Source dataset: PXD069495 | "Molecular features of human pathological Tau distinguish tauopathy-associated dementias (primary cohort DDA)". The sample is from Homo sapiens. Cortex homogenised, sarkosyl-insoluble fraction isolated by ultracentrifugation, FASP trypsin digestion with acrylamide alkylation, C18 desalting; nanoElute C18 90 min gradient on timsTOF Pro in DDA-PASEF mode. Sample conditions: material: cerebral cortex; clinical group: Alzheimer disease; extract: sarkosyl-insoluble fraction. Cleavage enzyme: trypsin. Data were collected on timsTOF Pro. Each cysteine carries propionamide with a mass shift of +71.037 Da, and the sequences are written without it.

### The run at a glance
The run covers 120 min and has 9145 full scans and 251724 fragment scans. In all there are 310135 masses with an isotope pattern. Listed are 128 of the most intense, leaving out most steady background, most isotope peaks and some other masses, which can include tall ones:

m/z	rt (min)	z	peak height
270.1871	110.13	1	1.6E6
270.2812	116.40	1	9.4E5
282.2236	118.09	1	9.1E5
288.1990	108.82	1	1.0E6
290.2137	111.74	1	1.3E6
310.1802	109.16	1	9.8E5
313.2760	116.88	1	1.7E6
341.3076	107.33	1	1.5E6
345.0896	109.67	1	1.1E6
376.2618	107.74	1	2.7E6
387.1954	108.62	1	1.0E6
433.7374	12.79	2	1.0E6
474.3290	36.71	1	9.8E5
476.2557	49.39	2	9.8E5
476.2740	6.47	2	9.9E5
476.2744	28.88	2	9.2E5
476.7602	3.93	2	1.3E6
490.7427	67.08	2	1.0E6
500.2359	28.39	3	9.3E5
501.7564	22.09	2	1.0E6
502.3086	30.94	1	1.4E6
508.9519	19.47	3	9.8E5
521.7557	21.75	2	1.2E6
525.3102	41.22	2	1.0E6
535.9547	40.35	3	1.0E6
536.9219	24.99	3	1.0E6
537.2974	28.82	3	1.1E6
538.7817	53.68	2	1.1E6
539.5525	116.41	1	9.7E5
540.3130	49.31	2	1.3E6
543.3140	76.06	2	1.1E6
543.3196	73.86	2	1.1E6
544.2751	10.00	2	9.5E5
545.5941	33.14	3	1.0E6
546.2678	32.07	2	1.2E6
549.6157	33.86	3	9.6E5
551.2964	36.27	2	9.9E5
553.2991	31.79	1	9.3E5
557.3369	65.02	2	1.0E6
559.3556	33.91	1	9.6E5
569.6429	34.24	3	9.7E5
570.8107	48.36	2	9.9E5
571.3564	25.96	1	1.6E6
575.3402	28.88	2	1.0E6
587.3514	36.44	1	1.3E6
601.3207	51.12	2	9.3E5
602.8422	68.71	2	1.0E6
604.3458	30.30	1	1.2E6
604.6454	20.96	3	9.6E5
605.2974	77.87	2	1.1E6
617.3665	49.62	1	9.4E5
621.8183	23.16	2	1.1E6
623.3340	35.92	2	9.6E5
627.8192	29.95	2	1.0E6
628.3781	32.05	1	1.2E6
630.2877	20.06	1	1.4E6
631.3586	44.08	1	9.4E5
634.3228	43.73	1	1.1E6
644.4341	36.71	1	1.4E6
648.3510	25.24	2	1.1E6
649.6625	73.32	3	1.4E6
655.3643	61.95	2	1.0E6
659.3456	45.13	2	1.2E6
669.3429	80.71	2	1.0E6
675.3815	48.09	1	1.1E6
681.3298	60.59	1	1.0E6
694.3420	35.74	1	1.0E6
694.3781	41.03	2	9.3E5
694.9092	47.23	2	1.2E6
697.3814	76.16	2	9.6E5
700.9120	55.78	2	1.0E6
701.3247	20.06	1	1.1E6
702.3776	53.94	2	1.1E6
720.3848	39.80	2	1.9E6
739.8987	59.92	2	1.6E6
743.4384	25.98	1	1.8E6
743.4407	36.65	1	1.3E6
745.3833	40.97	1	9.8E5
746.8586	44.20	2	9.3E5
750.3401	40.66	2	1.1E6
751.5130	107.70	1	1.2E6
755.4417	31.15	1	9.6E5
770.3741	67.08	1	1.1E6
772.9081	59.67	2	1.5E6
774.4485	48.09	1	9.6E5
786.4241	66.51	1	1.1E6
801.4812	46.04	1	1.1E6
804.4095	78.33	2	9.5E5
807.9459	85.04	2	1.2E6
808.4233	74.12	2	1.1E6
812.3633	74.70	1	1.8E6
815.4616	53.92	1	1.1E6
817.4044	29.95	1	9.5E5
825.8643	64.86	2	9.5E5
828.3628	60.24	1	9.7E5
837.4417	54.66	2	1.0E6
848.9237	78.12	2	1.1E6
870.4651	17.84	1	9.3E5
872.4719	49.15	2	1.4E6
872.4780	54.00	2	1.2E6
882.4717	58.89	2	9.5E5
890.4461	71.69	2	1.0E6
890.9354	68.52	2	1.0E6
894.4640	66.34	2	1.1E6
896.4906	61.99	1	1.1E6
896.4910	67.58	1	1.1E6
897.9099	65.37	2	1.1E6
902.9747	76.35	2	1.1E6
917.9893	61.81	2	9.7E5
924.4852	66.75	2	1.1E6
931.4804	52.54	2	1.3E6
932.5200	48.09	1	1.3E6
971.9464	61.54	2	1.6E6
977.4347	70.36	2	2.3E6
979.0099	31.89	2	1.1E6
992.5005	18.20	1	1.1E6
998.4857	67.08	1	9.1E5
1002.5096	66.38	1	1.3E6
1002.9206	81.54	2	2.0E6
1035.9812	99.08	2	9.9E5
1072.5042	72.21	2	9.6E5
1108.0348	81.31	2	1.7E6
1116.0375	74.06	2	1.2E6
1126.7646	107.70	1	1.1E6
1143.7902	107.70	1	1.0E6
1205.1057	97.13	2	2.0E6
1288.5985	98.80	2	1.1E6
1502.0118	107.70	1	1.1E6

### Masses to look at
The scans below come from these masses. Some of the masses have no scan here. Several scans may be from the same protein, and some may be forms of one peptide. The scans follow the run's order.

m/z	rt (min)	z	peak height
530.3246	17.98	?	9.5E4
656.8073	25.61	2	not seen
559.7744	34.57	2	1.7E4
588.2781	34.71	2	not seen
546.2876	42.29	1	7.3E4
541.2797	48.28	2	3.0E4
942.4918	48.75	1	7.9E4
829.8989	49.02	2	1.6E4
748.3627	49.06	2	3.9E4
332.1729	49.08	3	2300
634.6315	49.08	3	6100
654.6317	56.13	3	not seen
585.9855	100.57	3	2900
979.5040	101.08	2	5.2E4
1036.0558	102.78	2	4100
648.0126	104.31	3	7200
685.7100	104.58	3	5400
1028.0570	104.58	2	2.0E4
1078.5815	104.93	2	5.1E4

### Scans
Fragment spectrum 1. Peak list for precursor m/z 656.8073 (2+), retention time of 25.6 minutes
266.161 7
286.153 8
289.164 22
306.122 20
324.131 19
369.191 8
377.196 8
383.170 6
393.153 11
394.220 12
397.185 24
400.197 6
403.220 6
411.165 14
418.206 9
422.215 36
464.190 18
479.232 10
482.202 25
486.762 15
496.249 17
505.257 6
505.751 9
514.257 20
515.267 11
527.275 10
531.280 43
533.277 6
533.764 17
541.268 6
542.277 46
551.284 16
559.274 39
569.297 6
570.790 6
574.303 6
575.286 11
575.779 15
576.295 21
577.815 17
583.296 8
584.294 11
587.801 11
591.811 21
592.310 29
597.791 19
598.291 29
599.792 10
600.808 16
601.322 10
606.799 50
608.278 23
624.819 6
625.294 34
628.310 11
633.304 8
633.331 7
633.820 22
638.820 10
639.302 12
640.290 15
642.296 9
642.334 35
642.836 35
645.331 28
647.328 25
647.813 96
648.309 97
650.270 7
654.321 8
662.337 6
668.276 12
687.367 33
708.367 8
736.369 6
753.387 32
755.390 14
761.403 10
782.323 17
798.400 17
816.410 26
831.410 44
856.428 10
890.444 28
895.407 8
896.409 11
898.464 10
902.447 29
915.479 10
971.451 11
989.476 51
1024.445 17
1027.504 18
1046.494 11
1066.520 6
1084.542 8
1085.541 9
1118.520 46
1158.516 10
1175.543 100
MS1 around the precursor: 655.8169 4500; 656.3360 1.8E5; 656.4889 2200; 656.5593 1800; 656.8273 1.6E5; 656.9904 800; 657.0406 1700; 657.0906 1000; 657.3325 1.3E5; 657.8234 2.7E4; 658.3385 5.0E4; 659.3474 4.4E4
Peptide candidates: {"HGESAWNLENR": "99%"}
Ion assignments: y2 = 289.164 | b3-18 = 306.122 | b3 = 324.131 | a4 = 383.170 | b4-18 = 393.153 | y3-18 = 400.197 | b4 = 411.165 | y3 = 418.206 | b5-18 = 464.190 | b5 = 482.202 | y4-17 = 514.257 | y4 = 531.280 | y5-17 = 628.310 | y5 = 645.331 | b6-18 = 650.270 | b6 = 668.276 | b7 = 782.323 | y6 = 831.410 | b8 = 895.407 | y7 = 902.447 | y8 = 989.476 | b9 = 1024.445 | y9 = 1118.520 | y10-17 = 1158.516 | y10 = 1175.543

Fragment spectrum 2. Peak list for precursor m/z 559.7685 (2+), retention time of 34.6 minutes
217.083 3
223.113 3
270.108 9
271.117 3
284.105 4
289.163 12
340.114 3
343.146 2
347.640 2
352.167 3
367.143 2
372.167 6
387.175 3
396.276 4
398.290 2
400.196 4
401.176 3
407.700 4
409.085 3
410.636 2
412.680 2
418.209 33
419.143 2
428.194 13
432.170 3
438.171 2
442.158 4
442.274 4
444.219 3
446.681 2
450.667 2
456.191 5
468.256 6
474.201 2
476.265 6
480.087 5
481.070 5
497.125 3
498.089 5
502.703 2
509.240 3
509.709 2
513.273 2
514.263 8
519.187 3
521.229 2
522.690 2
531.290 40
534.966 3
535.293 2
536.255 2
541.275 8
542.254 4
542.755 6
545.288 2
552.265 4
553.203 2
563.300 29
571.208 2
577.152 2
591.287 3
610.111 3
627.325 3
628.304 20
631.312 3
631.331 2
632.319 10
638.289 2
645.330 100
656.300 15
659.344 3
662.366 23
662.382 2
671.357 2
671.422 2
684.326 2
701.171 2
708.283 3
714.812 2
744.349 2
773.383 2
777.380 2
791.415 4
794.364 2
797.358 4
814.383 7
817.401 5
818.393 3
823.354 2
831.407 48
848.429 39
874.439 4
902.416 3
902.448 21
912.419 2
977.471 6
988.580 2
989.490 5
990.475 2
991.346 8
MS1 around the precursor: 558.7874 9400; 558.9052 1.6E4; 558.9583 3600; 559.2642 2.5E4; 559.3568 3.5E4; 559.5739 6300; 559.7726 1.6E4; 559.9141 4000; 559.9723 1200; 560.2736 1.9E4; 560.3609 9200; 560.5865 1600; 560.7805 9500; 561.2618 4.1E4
Against scan 1, the neutral mass is about 194.08 Da lighter. The peaks in common include scan 1's y2, y3, y4, y5, y6, y7 and y8. Moved by the same mass: that scan's b4 to 217.083 (b2 here), b6 to 474.201 (b4 here).
Peptide candidates: {"ESAWNLENR": "99%"}
Ion assignments: b2 = 217.083 | b3-18 = 270.108 | y2 = 289.163 | internal AWN = 372.167 | y3-18 = 400.196 | y3-17 = 401.176 | y6-17^2 = 407.700 | y3 = 418.209 | b4-18 = 456.191 | b4 = 474.201 | y4-18 = 513.273 | y4-17 = 514.263 | y4 = 531.290 | b5-17 = 571.208 | y5-18 = 627.325 | y5-17 = 628.304 | y5 = 645.330 | y6-17 = 814.383 | y6 = 831.407 | y7 = 902.448 | y8 = 989.490

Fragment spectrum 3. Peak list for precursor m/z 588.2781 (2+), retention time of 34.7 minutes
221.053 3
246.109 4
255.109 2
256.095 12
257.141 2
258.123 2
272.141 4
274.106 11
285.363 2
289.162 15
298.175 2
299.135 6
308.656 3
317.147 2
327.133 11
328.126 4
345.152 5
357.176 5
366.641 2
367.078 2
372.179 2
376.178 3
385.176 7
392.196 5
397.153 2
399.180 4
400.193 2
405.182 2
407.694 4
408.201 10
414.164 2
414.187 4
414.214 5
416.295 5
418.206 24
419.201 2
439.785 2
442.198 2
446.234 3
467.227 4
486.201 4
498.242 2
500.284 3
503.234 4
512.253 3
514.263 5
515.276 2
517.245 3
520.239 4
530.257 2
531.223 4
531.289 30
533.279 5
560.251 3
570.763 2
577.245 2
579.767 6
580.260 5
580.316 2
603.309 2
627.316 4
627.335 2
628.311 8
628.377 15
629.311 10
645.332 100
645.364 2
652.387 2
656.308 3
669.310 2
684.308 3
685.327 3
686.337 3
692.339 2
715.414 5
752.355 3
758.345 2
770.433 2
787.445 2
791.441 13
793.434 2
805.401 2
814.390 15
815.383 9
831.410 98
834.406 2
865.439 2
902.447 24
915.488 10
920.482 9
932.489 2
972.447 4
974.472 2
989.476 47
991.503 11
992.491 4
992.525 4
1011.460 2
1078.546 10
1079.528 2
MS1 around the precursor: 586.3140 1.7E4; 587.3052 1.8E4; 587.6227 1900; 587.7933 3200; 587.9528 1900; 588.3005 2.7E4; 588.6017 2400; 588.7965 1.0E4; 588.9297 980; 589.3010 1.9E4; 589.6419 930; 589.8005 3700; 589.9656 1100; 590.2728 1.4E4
Compared with scan 2, this peptide measures about 57.02 Da heavier. Recurring here: scan 2's y2, y3, y4, y5, y6, y7 and y8. Shifted by that mass: scan 2's b2 to 274.106 (b3 here), b4 to 531.223 (b5 here).
Peptide candidates: {"GESAWNLENR": "99%"}
Ion assignments: a3 = 246.109 | b3-18 = 256.095 | internal AW = 258.123 | b3 = 274.106 | y2 = 289.162 | b4-18 = 327.133 | internal NLE = 357.176 | y3-18 = 400.193 | y6-17^2 = 407.694 | internal WNL = 414.214 | y3 = 418.206 | y4-17 = 514.263 | b5 = 531.223 | y4 = 531.289 | prec-17^2 = 579.767 | y5-18 = 627.316 | y5-17 = 628.311 | y5 = 645.332 | b7 = 758.345 | y6-17 = 814.390 | y6 = 831.410 | y7 = 902.447 | y8-17 = 972.447 | y8 = 989.476

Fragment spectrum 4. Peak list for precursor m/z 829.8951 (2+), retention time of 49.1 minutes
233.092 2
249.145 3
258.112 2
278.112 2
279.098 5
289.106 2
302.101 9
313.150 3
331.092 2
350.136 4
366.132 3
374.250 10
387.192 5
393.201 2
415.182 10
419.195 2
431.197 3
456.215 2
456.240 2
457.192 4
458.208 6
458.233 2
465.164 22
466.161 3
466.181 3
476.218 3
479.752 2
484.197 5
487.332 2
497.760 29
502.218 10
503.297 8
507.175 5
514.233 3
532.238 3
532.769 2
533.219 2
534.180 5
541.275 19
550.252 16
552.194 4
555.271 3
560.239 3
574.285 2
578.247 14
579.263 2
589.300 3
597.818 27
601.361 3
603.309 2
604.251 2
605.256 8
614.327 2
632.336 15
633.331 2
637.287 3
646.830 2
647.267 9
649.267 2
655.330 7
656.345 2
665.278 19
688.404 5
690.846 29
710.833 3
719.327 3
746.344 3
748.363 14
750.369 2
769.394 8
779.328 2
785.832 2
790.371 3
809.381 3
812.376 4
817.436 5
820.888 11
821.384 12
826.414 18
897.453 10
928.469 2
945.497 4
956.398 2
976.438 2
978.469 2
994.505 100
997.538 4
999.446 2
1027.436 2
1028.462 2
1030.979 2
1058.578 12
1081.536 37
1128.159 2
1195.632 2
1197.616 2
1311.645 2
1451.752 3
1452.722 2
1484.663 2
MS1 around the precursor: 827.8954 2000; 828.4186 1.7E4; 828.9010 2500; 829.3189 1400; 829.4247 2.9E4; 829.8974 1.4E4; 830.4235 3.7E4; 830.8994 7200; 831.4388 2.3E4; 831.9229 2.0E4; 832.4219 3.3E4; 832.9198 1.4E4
Peptide candidates: {"YDADLSPAGHEEAKR": "99%"}
Ion assignments: b2 = 279.098 | internal DAD = 302.101 | internal SPAG = 313.150 | b3 = 350.136 | y3 = 374.250 | internal DADL = 415.182 | b4 = 465.164 | y9^2 = 497.760 | y4 = 503.297 | b10^2 = 514.233 | y10-17^2 = 532.769 | y10^2 = 541.275 | a5 = 550.252 | b5-18 = 560.239 | b5 = 578.247 | y11-17^2 = 589.300 | y11^2 = 597.818 | y5-18 = 614.327 | y5 = 632.336 | a6 = 637.287 | b6-18 = 647.267 | y12^2 = 655.330 | b6 = 665.278 | y13^2 = 690.846 | y14^2 = 748.363 | y6 = 769.394 | y7-17 = 809.381 | prec-18^2 = 820.888 | prec-17^2 = 821.384 | y7 = 826.414 | y8 = 897.453 | y9 = 994.505 | b10 = 1027.436 | y10 = 1081.536 | b14 = 1484.663

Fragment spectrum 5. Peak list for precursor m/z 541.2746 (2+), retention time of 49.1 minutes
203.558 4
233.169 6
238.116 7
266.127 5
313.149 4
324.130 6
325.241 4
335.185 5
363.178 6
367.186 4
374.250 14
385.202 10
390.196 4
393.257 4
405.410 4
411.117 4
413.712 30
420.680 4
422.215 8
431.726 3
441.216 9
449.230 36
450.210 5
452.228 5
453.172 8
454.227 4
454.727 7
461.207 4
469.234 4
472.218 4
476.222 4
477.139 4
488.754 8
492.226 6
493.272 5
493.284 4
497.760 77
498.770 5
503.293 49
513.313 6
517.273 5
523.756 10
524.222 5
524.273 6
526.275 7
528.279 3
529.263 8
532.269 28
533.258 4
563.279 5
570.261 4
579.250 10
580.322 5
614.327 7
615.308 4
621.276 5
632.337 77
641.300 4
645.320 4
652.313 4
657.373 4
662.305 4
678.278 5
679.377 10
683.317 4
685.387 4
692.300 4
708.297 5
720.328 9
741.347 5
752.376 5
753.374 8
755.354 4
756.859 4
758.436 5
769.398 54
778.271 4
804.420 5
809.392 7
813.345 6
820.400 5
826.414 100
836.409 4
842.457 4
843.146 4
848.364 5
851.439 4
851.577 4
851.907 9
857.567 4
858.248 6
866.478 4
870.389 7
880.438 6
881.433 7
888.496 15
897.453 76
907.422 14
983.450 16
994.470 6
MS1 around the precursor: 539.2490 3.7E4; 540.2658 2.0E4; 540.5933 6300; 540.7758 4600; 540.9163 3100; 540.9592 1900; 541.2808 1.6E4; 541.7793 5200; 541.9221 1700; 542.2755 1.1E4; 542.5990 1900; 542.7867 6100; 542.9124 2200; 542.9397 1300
Compared with scan 4, this peptide measures about 577.24 Da lighter. Shared peaks include scan 4's y3, y4, y5, y6, y7, y8 and y9^2. Moved by the same mass: scan 4's b14 to 907.422 (b9 here).
Peptide candidates: {"SPAGHEEAKR": "99%"}
Ion assignments: b3-18 = 238.116 | internal AGH = 266.127 | b4 = 313.149 | internal GHE = 324.130 | internal PAGH = 363.178 | y3 = 374.250 | y6^2 = 385.202 | y7^2 = 413.712 | a5 = 422.215 | y8^2 = 449.230 | b5 = 450.210 | internal GHEE = 453.172 | y9-18^2 = 488.754 | y9^2 = 497.760 | y4 = 503.293 | prec-18^2 = 532.269 | b6 = 579.250 | y5-18 = 614.327 | y5-17 = 615.308 | y5 = 632.337 | b7 = 708.297 | y6-17 = 752.376 | y6 = 769.398 | y7-17 = 809.392 | y7 = 826.414 | y8-17 = 880.438 | y8 = 897.453 | b9 = 907.422

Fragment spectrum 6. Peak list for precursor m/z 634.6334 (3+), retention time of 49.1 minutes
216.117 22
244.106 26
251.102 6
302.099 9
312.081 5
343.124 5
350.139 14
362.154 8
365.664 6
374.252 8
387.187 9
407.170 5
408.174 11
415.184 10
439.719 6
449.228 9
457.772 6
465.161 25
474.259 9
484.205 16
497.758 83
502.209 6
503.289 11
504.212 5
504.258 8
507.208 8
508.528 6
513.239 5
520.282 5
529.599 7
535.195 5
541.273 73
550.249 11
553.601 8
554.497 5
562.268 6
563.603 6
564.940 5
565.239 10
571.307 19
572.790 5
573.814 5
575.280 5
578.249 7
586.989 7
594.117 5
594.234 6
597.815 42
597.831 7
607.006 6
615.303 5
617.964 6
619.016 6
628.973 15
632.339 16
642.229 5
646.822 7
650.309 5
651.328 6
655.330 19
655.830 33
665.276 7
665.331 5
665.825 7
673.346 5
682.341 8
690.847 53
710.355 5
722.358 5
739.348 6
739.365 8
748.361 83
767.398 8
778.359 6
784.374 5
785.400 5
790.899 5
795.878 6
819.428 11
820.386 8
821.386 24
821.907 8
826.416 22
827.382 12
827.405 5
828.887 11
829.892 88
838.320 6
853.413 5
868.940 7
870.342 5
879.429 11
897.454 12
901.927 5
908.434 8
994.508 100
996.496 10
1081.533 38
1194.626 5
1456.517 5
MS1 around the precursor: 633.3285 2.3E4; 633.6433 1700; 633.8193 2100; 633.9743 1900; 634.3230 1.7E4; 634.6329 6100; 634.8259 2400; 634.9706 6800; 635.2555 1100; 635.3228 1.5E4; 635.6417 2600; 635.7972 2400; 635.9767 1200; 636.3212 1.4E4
Against scan 4, this peptide measures about 243.10 Da heavier. Shared peaks include scan 4's y9, y9^2, y10, y10^2, y11^2, y12^2, y13^2 and y14^2.
Peptide candidates: {"GWYDADLSPAGHEEAKR": "99%"}
Ion assignments: a2 = 216.117 | b2 = 244.106 | internal DAD = 302.099 | y3 = 374.252 | internal ADLS = 387.187 | b3 = 407.170 | internal DADL = 415.184 | y8^2 = 449.228 | internal YDAD = 465.161 | y9^2 = 497.758 | y4 = 503.289 | y10^2 = 541.273 | y15^3 = 553.601 | y11^2 = 597.815 | y5-17 = 615.303 | y5 = 632.339 | y12-17^2 = 646.822 | y12^2 = 655.330 | y13-17^2 = 682.341 | y13^2 = 690.847 | y14-18^2 = 739.348 | y14^2 = 748.361 | y15-17^2 = 821.386 | y7 = 826.416 | y15^2 = 829.892 | y8 = 897.454 | y9 = 994.508 | y10 = 1081.533 | y11 = 1194.626

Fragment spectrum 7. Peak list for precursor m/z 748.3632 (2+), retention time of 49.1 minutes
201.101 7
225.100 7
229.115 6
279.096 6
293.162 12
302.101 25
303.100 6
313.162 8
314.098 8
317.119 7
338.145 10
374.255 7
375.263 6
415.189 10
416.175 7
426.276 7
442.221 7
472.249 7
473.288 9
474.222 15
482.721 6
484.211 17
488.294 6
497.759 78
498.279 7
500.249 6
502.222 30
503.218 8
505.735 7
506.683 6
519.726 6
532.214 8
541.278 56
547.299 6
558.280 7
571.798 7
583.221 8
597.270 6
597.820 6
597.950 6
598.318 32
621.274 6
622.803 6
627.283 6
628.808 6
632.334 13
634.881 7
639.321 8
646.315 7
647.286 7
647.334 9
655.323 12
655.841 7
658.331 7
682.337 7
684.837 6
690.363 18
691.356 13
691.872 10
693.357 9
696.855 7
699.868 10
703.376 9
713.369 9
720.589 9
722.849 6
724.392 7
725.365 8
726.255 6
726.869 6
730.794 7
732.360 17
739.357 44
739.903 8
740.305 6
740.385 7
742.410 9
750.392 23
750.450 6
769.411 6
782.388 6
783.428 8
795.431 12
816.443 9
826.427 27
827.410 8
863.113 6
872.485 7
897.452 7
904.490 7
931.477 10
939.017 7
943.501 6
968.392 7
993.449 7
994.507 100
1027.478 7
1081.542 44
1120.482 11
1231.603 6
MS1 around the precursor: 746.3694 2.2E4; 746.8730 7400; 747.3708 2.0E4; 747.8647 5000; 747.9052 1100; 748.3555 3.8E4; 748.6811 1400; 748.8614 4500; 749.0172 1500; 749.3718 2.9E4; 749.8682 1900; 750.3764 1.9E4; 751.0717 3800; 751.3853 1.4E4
Relative to scan 4, the neutral mass is about 163.06 Da lighter. Shared peaks include scan 4's y7, y8, y9, y9^2, y10, y10^2, y11^2 and y12^2. Moved by the same mass: that scan's b4 to 302.101 (b3 here), b5 to 415.189 (b4 here), b6 to 502.222 (b5 here).
Peptide candidates: {"DADLSPAGHEEAKR": "99%"}
Ion assignments: b3 = 302.101 | y3 = 374.255 | b4 = 415.189 | a5 = 474.222 | b5-18 = 484.211 | y9^2 = 497.759 | b5 = 502.222 | y10^2 = 541.278 | b12^2 = 597.270 | y11^2 = 597.820 | y5 = 632.334 | y12-18^2 = 646.315 | y12^2 = 655.323 | y13-17^2 = 682.337 | prec-18^2 = 739.357 | y6 = 769.411 | y7 = 826.427 | y8 = 897.452 | b10 = 993.449 | y9 = 994.507 | y10 = 1081.542

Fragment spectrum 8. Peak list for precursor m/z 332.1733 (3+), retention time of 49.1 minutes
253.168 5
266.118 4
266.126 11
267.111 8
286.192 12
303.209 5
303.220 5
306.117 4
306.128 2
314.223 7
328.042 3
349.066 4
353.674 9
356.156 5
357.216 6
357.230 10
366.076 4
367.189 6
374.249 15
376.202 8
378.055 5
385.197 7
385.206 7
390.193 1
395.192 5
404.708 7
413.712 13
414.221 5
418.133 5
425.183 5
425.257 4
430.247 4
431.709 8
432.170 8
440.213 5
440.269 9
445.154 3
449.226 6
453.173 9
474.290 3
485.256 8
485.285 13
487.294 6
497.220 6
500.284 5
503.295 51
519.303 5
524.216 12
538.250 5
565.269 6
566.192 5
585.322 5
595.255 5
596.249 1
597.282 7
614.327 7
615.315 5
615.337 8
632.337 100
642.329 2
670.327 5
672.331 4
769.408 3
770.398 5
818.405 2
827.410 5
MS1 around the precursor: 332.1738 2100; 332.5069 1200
Against scan 5, the neutral mass is about 87.04 Da lighter. Recurring here: scan 5's y3, y4, y5, y6, y6^2, y7^2 and y8^2.
Peptide candidates: {"PAGHEEAKR": "99%"}
Ion assignments: internal AGH = 266.126 | y2-17 = 286.192 | y2 = 303.209 | y3-17 = 357.230 | y3 = 374.249 | y6-18^2 = 376.202 | y6^2 = 385.197 | y7-18^2 = 404.708 | y7^2 = 413.712 | y8^2 = 449.226 | internal GHEE = 453.173 | y4-18 = 485.285 | y4 = 503.295 | y5-18 = 614.327 | y5-17 = 615.315 | y5 = 632.337 | y6 = 769.408

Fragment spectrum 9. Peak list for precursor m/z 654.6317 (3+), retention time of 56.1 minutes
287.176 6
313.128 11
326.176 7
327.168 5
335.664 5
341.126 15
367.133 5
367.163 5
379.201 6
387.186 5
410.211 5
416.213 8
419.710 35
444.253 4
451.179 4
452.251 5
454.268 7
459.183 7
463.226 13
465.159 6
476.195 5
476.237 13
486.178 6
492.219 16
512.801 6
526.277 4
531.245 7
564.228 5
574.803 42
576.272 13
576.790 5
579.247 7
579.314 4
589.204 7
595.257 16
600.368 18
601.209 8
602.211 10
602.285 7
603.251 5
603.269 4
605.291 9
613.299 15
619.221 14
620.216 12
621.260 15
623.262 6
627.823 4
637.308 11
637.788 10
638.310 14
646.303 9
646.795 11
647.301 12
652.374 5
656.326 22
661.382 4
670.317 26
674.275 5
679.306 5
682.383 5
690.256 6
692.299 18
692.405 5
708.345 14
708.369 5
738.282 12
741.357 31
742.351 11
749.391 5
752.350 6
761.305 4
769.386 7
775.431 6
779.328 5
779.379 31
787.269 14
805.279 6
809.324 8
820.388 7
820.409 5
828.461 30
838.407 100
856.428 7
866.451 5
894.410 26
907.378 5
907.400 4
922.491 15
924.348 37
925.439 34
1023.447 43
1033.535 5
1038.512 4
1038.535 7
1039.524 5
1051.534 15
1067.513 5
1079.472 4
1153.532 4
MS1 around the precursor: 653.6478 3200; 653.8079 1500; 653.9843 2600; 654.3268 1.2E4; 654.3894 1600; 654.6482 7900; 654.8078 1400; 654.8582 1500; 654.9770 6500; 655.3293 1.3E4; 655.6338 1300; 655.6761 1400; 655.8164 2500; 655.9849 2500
Peptide candidates: {"FS[-18.0106]GWYDADLSPAGHEEAK": "50%", "FSGWYD[-18.0106]ADLSPAGHEEAK": "25%", "FSGWYDAD[-18.0106]LSPAGHEEAK": "10%"}
The doubt is over which residue is modified.
Ion assignments (top candidate): internal S[-18.0106]GW = 313.128 | y6^2 = 335.664 | internal ADLS = 387.186 | y8^2 = 419.710 | y9^2 = 463.226 | internal S[-18.0106]GWY = 476.195 | y4 = 476.237 | internal PAGHE = 492.219 | y5 = 613.299 | internal PAGHEE = 621.260 | b5 = 623.262 | y6 = 670.317 | b6 = 738.282 | y7 = 741.357 | b7 = 809.324 | y8-18 = 820.388 | y8 = 838.407 | b8 = 924.348 | y9 = 925.439 | y10 = 1038.512 | y10 13C = 1039.524 | y11 = 1153.532

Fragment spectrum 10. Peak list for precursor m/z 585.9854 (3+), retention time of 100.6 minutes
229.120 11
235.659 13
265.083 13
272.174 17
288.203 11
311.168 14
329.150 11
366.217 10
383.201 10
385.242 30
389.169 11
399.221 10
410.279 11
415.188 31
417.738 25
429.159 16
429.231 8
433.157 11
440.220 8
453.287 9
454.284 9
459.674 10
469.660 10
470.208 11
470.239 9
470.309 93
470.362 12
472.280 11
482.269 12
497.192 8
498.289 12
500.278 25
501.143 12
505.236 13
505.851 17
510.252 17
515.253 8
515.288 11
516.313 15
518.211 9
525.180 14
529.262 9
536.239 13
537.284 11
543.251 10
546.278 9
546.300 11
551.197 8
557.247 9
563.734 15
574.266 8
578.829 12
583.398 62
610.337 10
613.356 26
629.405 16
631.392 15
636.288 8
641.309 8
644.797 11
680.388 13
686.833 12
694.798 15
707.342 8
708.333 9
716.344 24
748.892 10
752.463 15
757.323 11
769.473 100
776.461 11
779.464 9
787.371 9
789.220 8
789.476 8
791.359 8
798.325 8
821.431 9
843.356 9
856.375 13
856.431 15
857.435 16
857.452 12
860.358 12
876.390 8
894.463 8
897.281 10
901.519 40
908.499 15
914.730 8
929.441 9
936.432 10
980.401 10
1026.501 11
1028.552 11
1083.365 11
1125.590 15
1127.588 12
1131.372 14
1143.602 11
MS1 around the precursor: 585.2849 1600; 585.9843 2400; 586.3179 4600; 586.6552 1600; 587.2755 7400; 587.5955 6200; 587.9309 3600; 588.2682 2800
Peptide candidates: {"TVLDAIDQMWLPVVR": "99%"}
Ion assignments: y4^2 = 235.659 | y6^2 = 385.242 | b4 = 429.231 | y4-17 = 453.287 | y4 = 470.309 | a5 = 472.280 | b5-18 = 482.269 | b5 = 500.278 | y5 = 583.398 | b6 = 613.356 | y6 = 769.473 | b8 = 856.431 | b8 13C = 857.435 | y8 = 1028.552 | y9-18 = 1125.590 | y9 = 1143.602

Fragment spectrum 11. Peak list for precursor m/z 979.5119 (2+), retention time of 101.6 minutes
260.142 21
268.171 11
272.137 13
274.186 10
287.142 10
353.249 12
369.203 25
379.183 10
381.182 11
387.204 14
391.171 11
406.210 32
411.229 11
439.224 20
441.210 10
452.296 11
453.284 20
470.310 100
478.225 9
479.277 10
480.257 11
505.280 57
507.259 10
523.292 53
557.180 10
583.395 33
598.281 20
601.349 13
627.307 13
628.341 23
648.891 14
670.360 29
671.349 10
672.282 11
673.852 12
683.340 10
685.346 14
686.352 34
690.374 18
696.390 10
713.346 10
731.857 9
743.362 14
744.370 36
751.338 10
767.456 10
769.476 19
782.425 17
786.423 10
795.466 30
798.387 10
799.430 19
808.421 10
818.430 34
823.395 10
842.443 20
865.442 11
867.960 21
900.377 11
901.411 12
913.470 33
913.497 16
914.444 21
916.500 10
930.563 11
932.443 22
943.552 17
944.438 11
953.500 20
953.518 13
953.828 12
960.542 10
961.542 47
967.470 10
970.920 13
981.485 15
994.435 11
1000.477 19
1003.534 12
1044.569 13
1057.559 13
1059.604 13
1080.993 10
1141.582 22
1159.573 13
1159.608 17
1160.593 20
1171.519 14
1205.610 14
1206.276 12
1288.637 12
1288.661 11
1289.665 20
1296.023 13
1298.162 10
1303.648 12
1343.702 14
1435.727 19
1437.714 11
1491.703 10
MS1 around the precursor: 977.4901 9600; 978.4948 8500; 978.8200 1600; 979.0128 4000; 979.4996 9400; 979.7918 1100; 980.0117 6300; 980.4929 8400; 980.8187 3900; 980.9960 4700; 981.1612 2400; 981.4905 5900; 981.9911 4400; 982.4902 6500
Against scan 10, the neutral mass is about 202.07 Da heavier. The peaks in common include scan 10's y4, y5 and y6.
Peptide candidates: {"WTVLDAIDQM[+15.9949]WLPVVR": "98%"}
Ion assignments: a2 = 260.142 | y2 = 274.186 | b3 = 387.204 | y4-18 = 452.296 | y4-17 = 453.284 | y4 = 470.310 | y5 = 583.395 | y10-17^2 = 628.341 | b6 = 686.352 | y6 = 769.476 | y13^2 = 786.423 | b7 = 799.430 | b8 = 914.444 | y7 = 916.500 | y8 = 1044.569 | y9-18 = 1141.582 | y9 = 1159.608 | y11 = 1343.702

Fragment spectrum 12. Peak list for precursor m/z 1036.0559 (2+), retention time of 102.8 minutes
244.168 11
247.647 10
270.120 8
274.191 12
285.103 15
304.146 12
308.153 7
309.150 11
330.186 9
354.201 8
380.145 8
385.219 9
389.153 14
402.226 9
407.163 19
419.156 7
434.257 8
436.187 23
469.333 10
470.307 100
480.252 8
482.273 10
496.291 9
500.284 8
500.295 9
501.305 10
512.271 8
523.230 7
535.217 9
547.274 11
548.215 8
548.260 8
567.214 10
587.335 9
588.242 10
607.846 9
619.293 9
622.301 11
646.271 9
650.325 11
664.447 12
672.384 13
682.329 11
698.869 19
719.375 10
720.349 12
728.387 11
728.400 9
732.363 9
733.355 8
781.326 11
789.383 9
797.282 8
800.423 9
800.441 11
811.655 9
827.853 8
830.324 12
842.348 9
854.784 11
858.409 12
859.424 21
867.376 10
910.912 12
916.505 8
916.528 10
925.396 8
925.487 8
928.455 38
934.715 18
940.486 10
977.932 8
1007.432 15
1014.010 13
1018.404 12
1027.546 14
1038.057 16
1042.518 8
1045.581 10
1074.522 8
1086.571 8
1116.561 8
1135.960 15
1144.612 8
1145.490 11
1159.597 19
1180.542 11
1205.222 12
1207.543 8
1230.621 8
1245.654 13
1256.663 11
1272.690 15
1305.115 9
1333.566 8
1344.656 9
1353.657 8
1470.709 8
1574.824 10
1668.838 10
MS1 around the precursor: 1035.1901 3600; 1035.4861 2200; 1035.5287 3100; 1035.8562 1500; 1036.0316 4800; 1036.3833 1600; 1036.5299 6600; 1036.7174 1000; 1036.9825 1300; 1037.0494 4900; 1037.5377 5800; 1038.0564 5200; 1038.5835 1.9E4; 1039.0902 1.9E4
Against scan 11, this peptide measures about 113.09 Da heavier. The peaks in common include that scan's y2, y4, y7 and y9. Moved by the same mass: scan 11's b3 to 500.284 (b4 here), b8 to 1027.546 (b9 here).
Peptide candidates: {"LWTVLDAIDQM[+15.9949]WLPVVR": "90%", "LWTVLDAIDQMW[+15.9949]LPVVR": "10%"}
The doubt is over which residue is modified.
Ion assignments (top candidate): y2 = 274.191 | y4 = 470.307 | b4-18 = 482.273 | b4 = 500.284 | b6 = 728.400 | y7 = 916.505 | b9 = 1027.546 | y9 = 1159.597 | y10 = 1272.690 | b12-18 = 1470.709

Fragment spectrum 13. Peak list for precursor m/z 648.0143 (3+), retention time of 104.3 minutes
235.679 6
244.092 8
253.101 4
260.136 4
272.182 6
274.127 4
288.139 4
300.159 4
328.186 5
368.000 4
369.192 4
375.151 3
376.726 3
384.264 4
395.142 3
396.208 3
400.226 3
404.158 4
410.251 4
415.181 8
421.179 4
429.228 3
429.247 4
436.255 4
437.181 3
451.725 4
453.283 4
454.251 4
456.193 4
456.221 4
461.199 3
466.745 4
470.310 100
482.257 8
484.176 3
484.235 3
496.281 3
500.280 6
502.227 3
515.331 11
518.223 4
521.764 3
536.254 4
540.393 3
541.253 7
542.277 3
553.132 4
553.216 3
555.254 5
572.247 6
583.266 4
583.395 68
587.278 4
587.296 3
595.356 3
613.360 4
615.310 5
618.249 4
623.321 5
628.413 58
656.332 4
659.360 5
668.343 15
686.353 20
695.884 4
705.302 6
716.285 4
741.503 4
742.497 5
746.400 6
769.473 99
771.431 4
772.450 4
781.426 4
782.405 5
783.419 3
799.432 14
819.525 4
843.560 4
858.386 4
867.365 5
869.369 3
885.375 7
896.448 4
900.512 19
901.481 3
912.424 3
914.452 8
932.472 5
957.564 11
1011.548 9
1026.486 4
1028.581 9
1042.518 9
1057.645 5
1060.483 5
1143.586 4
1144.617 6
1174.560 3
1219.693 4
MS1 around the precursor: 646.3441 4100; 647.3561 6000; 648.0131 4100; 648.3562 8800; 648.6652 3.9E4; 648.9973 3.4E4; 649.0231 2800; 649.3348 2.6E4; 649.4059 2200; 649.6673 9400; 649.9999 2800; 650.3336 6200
Compared with scan 11, the neutral mass is about 15.99 Da lighter. The peaks in common include scan 11's b6, b7, b8, y4, y5 and y6. Shifted by that mass: that scan's y7 to 900.512, y8 to 1028.581.
Peptide candidates: {"WTVLDAIDQMWLPVVR": "99%"}
Ion assignments: internal DQ = 244.092 | a2 = 260.136 | b2 = 288.139 | internal VLD = 328.186 | b3-18 = 369.192 | y6-17^2 = 376.726 | internal DAID = 415.181 | y4-17 = 453.283 | y4 = 470.310 | b4 = 500.280 | y5 = 583.395 | b5 = 615.310 | b6-18 = 668.343 | b6 = 686.353 | y6 = 769.473 | b7-18 = 781.426 | b7 = 799.432 | b8-18 = 896.448 | y7 = 900.512 | b8 = 914.452 | y8-17 = 1011.548 | y8 = 1028.581 | b9 = 1042.518 | y9 = 1143.586

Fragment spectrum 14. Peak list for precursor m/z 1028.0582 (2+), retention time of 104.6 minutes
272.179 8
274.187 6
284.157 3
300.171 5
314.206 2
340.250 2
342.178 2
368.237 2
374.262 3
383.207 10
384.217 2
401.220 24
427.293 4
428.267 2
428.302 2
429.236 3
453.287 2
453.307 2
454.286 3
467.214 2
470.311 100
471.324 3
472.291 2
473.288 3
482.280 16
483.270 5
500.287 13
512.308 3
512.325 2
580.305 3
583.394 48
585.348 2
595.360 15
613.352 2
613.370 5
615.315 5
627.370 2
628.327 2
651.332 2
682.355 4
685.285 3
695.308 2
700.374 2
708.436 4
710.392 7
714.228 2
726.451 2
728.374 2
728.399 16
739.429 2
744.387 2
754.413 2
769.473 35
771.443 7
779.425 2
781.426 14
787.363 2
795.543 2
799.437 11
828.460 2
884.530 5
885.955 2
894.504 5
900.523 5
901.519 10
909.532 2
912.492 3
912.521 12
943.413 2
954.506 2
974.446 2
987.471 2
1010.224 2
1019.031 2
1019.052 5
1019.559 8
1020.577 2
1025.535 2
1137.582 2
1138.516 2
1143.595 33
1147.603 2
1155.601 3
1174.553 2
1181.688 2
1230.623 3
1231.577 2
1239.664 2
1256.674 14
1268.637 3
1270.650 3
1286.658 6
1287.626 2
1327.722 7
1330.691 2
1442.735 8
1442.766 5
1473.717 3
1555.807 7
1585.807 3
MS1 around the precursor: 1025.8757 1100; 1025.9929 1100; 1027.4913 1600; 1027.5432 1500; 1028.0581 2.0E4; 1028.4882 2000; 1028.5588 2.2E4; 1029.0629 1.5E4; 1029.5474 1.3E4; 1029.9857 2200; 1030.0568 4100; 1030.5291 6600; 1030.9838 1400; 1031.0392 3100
Relative to scan 12, the neutral mass is about 16.00 Da lighter. Shared peaks include scan 12's b4, b6, y2 and y4. Moved by the same mass: scan 12's y7 to 900.523, y9 to 1143.595, y10 to 1256.674.
Peptide candidates: {"LWTVLDAIDQMWLPVVR": "99%"}
Ion assignments: a2 = 272.179 | y2 = 274.187 | b2 = 300.171 | internal TVL = 314.206 | b3-18 = 383.207 | b3 = 401.220 | internal TVLD = 429.236 | y4-17 = 453.287 | y4 = 470.311 | a4 = 472.291 | b4-18 = 482.280 | b4 = 500.287 | y5 = 583.394 | b5-18 = 595.360 | b5 = 613.370 | b6-18 = 710.392 | b6 = 728.399 | y6 = 769.473 | a7 = 771.443 | b7-18 = 781.426 | b7 = 799.437 | a8 = 884.530 | b8-18 = 894.504 | y7 = 900.523 | b8 = 912.521 | prec-18^2 = 1019.052 | prec-17^2 = 1019.559 | b10-18 = 1137.582 | y9 = 1143.595 | b10 = 1155.601 | y10-17 = 1239.664 | y10 = 1256.674 | b11-18 = 1268.637 | b11 = 1286.658 | y11 = 1327.722 | y12 = 1442.735 | b13 = 1585.807

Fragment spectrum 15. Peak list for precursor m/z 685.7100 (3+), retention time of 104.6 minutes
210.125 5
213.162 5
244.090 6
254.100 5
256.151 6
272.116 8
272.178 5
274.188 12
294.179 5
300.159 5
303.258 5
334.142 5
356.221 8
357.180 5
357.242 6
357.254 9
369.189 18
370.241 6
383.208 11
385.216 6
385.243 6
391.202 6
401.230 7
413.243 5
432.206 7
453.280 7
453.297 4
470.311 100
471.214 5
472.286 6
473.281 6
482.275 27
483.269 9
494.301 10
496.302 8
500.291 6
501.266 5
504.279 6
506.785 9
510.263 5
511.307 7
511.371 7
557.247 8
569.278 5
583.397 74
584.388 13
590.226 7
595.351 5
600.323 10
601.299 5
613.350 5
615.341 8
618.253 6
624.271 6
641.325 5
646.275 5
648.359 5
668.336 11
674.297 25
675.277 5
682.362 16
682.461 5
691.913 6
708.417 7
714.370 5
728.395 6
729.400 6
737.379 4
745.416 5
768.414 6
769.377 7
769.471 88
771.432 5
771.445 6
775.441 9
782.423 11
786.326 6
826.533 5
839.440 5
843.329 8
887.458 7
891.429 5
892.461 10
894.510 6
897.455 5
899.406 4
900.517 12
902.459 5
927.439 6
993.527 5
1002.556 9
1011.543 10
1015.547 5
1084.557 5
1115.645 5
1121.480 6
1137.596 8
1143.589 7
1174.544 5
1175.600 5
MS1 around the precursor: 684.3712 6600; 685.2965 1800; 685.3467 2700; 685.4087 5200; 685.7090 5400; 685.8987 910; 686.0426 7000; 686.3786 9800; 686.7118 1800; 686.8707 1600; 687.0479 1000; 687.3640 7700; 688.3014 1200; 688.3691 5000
Same neutral mass as scan 14, at another charge and at about the same time. Recurring here: scan 14's b4, b6, y2, y4, y5, y6, y7 and y9.
Peptide candidates: {"LWTVLDAIDQMWLPVVR": "99%"}
Ion assignments: internal VL = 213.162 | a2 = 272.178 | y2 = 274.188 | internal LDA = 300.159 | internal IDQ = 357.180 | b3-18 = 383.208 | y6^2 = 385.243 | internal LDAI = 413.243 | y4-17 = 453.280 | y4 = 470.311 | b4-18 = 482.275 | b4 = 500.291 | y5 = 583.397 | b5-18 = 595.351 | b6 = 728.395 | y6 = 769.471 | b8-18 = 894.510 | y7 = 900.517 | y8-17 = 1011.543 | b10-18 = 1137.596 | y9 = 1143.589

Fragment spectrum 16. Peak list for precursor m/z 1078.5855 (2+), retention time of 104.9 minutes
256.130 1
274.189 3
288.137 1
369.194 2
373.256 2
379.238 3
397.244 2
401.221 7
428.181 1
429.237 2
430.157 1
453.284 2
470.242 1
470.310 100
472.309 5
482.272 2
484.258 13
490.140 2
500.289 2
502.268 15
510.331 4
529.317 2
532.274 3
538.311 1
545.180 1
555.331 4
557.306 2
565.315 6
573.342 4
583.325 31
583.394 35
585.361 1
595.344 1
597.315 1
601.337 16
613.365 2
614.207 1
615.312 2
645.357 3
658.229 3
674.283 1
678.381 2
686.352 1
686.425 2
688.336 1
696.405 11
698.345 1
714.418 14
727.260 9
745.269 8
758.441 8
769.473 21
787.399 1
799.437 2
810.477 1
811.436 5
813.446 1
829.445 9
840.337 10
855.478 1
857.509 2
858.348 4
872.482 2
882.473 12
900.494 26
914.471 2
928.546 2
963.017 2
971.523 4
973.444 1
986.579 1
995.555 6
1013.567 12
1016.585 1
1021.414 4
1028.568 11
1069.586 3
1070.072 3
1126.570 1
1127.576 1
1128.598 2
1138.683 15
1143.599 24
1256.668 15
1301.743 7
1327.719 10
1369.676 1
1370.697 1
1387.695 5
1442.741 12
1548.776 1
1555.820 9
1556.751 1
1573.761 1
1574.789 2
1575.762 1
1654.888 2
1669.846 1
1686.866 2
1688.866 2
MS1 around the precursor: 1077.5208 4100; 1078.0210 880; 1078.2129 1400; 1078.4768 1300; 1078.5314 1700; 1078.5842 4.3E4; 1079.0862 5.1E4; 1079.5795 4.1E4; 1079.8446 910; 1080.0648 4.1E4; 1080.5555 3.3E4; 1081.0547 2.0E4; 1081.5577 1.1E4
Compared with scan 15, the neutral mass is about 101.05 Da heavier. Shared peaks include scan 15's y2, y4, y5, y6 and y9. Moved by the same mass: that scan's b4 to 601.337 (b5 here), b6 to 829.445 (b7 here).
Peptide candidates: {"TLWTVLDAIDQMWLPVVR": "99%"}
Ion assignments: y2 = 274.189 | internal WT = 288.137 | y3 = 373.256 | b3 = 401.221 | internal TVLD = 429.237 | y4-17 = 453.284 | y4 = 470.310 | b4-18 = 484.258 | internal LWTV = 500.289 | b4 = 502.268 | a5 = 573.342 | b5-18 = 583.325 | y5 = 583.394 | b5 = 601.337 | a6 = 686.425 | b6-18 = 696.405 | b6 = 714.418 | y6 = 769.473 | b7-18 = 811.436 | b7 = 829.445 | b8-18 = 882.473 | b8 = 900.494 | y16-17^2 = 963.017 | y16^2 = 971.523 | b9-18 = 995.555 | b9 = 1013.567 | y8 = 1028.568 | prec-18^2 = 1069.586 | prec-17^2 = 1070.072 | y9-17 = 1126.570 | y9-17 13C = 1127.576 | b10 = 1128.598 | y9 = 1143.599 | b11 = 1256.668 | y11 = 1327.719 | b12-18 = 1369.676 | b12 = 1387.695 | y12 = 1442.741 | y13 = 1555.820 | b13-17 = 1556.751 | b13 = 1573.761 | y14 = 1654.888 | b14-17 = 1669.846 | b14 = 1686.866

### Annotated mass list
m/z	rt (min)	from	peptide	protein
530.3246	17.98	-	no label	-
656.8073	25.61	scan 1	HGESAWNLENR	PGAM1
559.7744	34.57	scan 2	ESAWNLENR	PGAM1
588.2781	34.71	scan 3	GESAWNLENR	PGAM1
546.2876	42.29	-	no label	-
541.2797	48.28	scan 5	SPAGHEEAKR	PGAM1 (or a close relative)
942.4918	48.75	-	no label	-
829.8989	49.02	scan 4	YDADLSPAGHEEAKR	PGAM1 (or a close relative)
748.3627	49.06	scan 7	DADLSPAGHEEAKR	PGAM1 (or a close relative)
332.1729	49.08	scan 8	PAGHEEAKR	PGAM1 (or a close relative)
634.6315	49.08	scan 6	GWYDADLSPAGHEEAKR	PGAM1
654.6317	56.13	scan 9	FS[-18.0106]GWYDADLSPAGHEEAK (site uncertain)	PGAM1
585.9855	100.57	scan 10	TVLDAIDQMWLPVVR	PGAM1 (or a close relative)
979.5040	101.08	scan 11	WTVLDAIDQM[+15.9949]WLPVVR	PGAM1 (or a close relative)
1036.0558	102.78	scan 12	LWTVLDAIDQM[+15.9949]WLPVVR (site uncertain)	PGAM1 (or a close relative)
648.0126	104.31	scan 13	WTVLDAIDQMWLPVVR	PGAM1 (or a close relative)
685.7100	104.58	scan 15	LWTVLDAIDQMWLPVVR	PGAM1 (or a close relative)
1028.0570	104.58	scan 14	LWTVLDAIDQMWLPVVR	PGAM1 (or a close relative)
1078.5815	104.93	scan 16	TLWTVLDAIDQMWLPVVR	PGAM1 (or a close relative)

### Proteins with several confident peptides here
- Scans 1, 2, 3, 4, 5, 6, 7, 8, 9, 10, 11, 12, 13, 14, 15 and 16: 13 peptides of Phosphoglycerate mutase 1 (PGAM1, P18669). These scans cover residues 11-40 and 66-83 of its 254 residues. 8 of the peptides could also come from a close relative.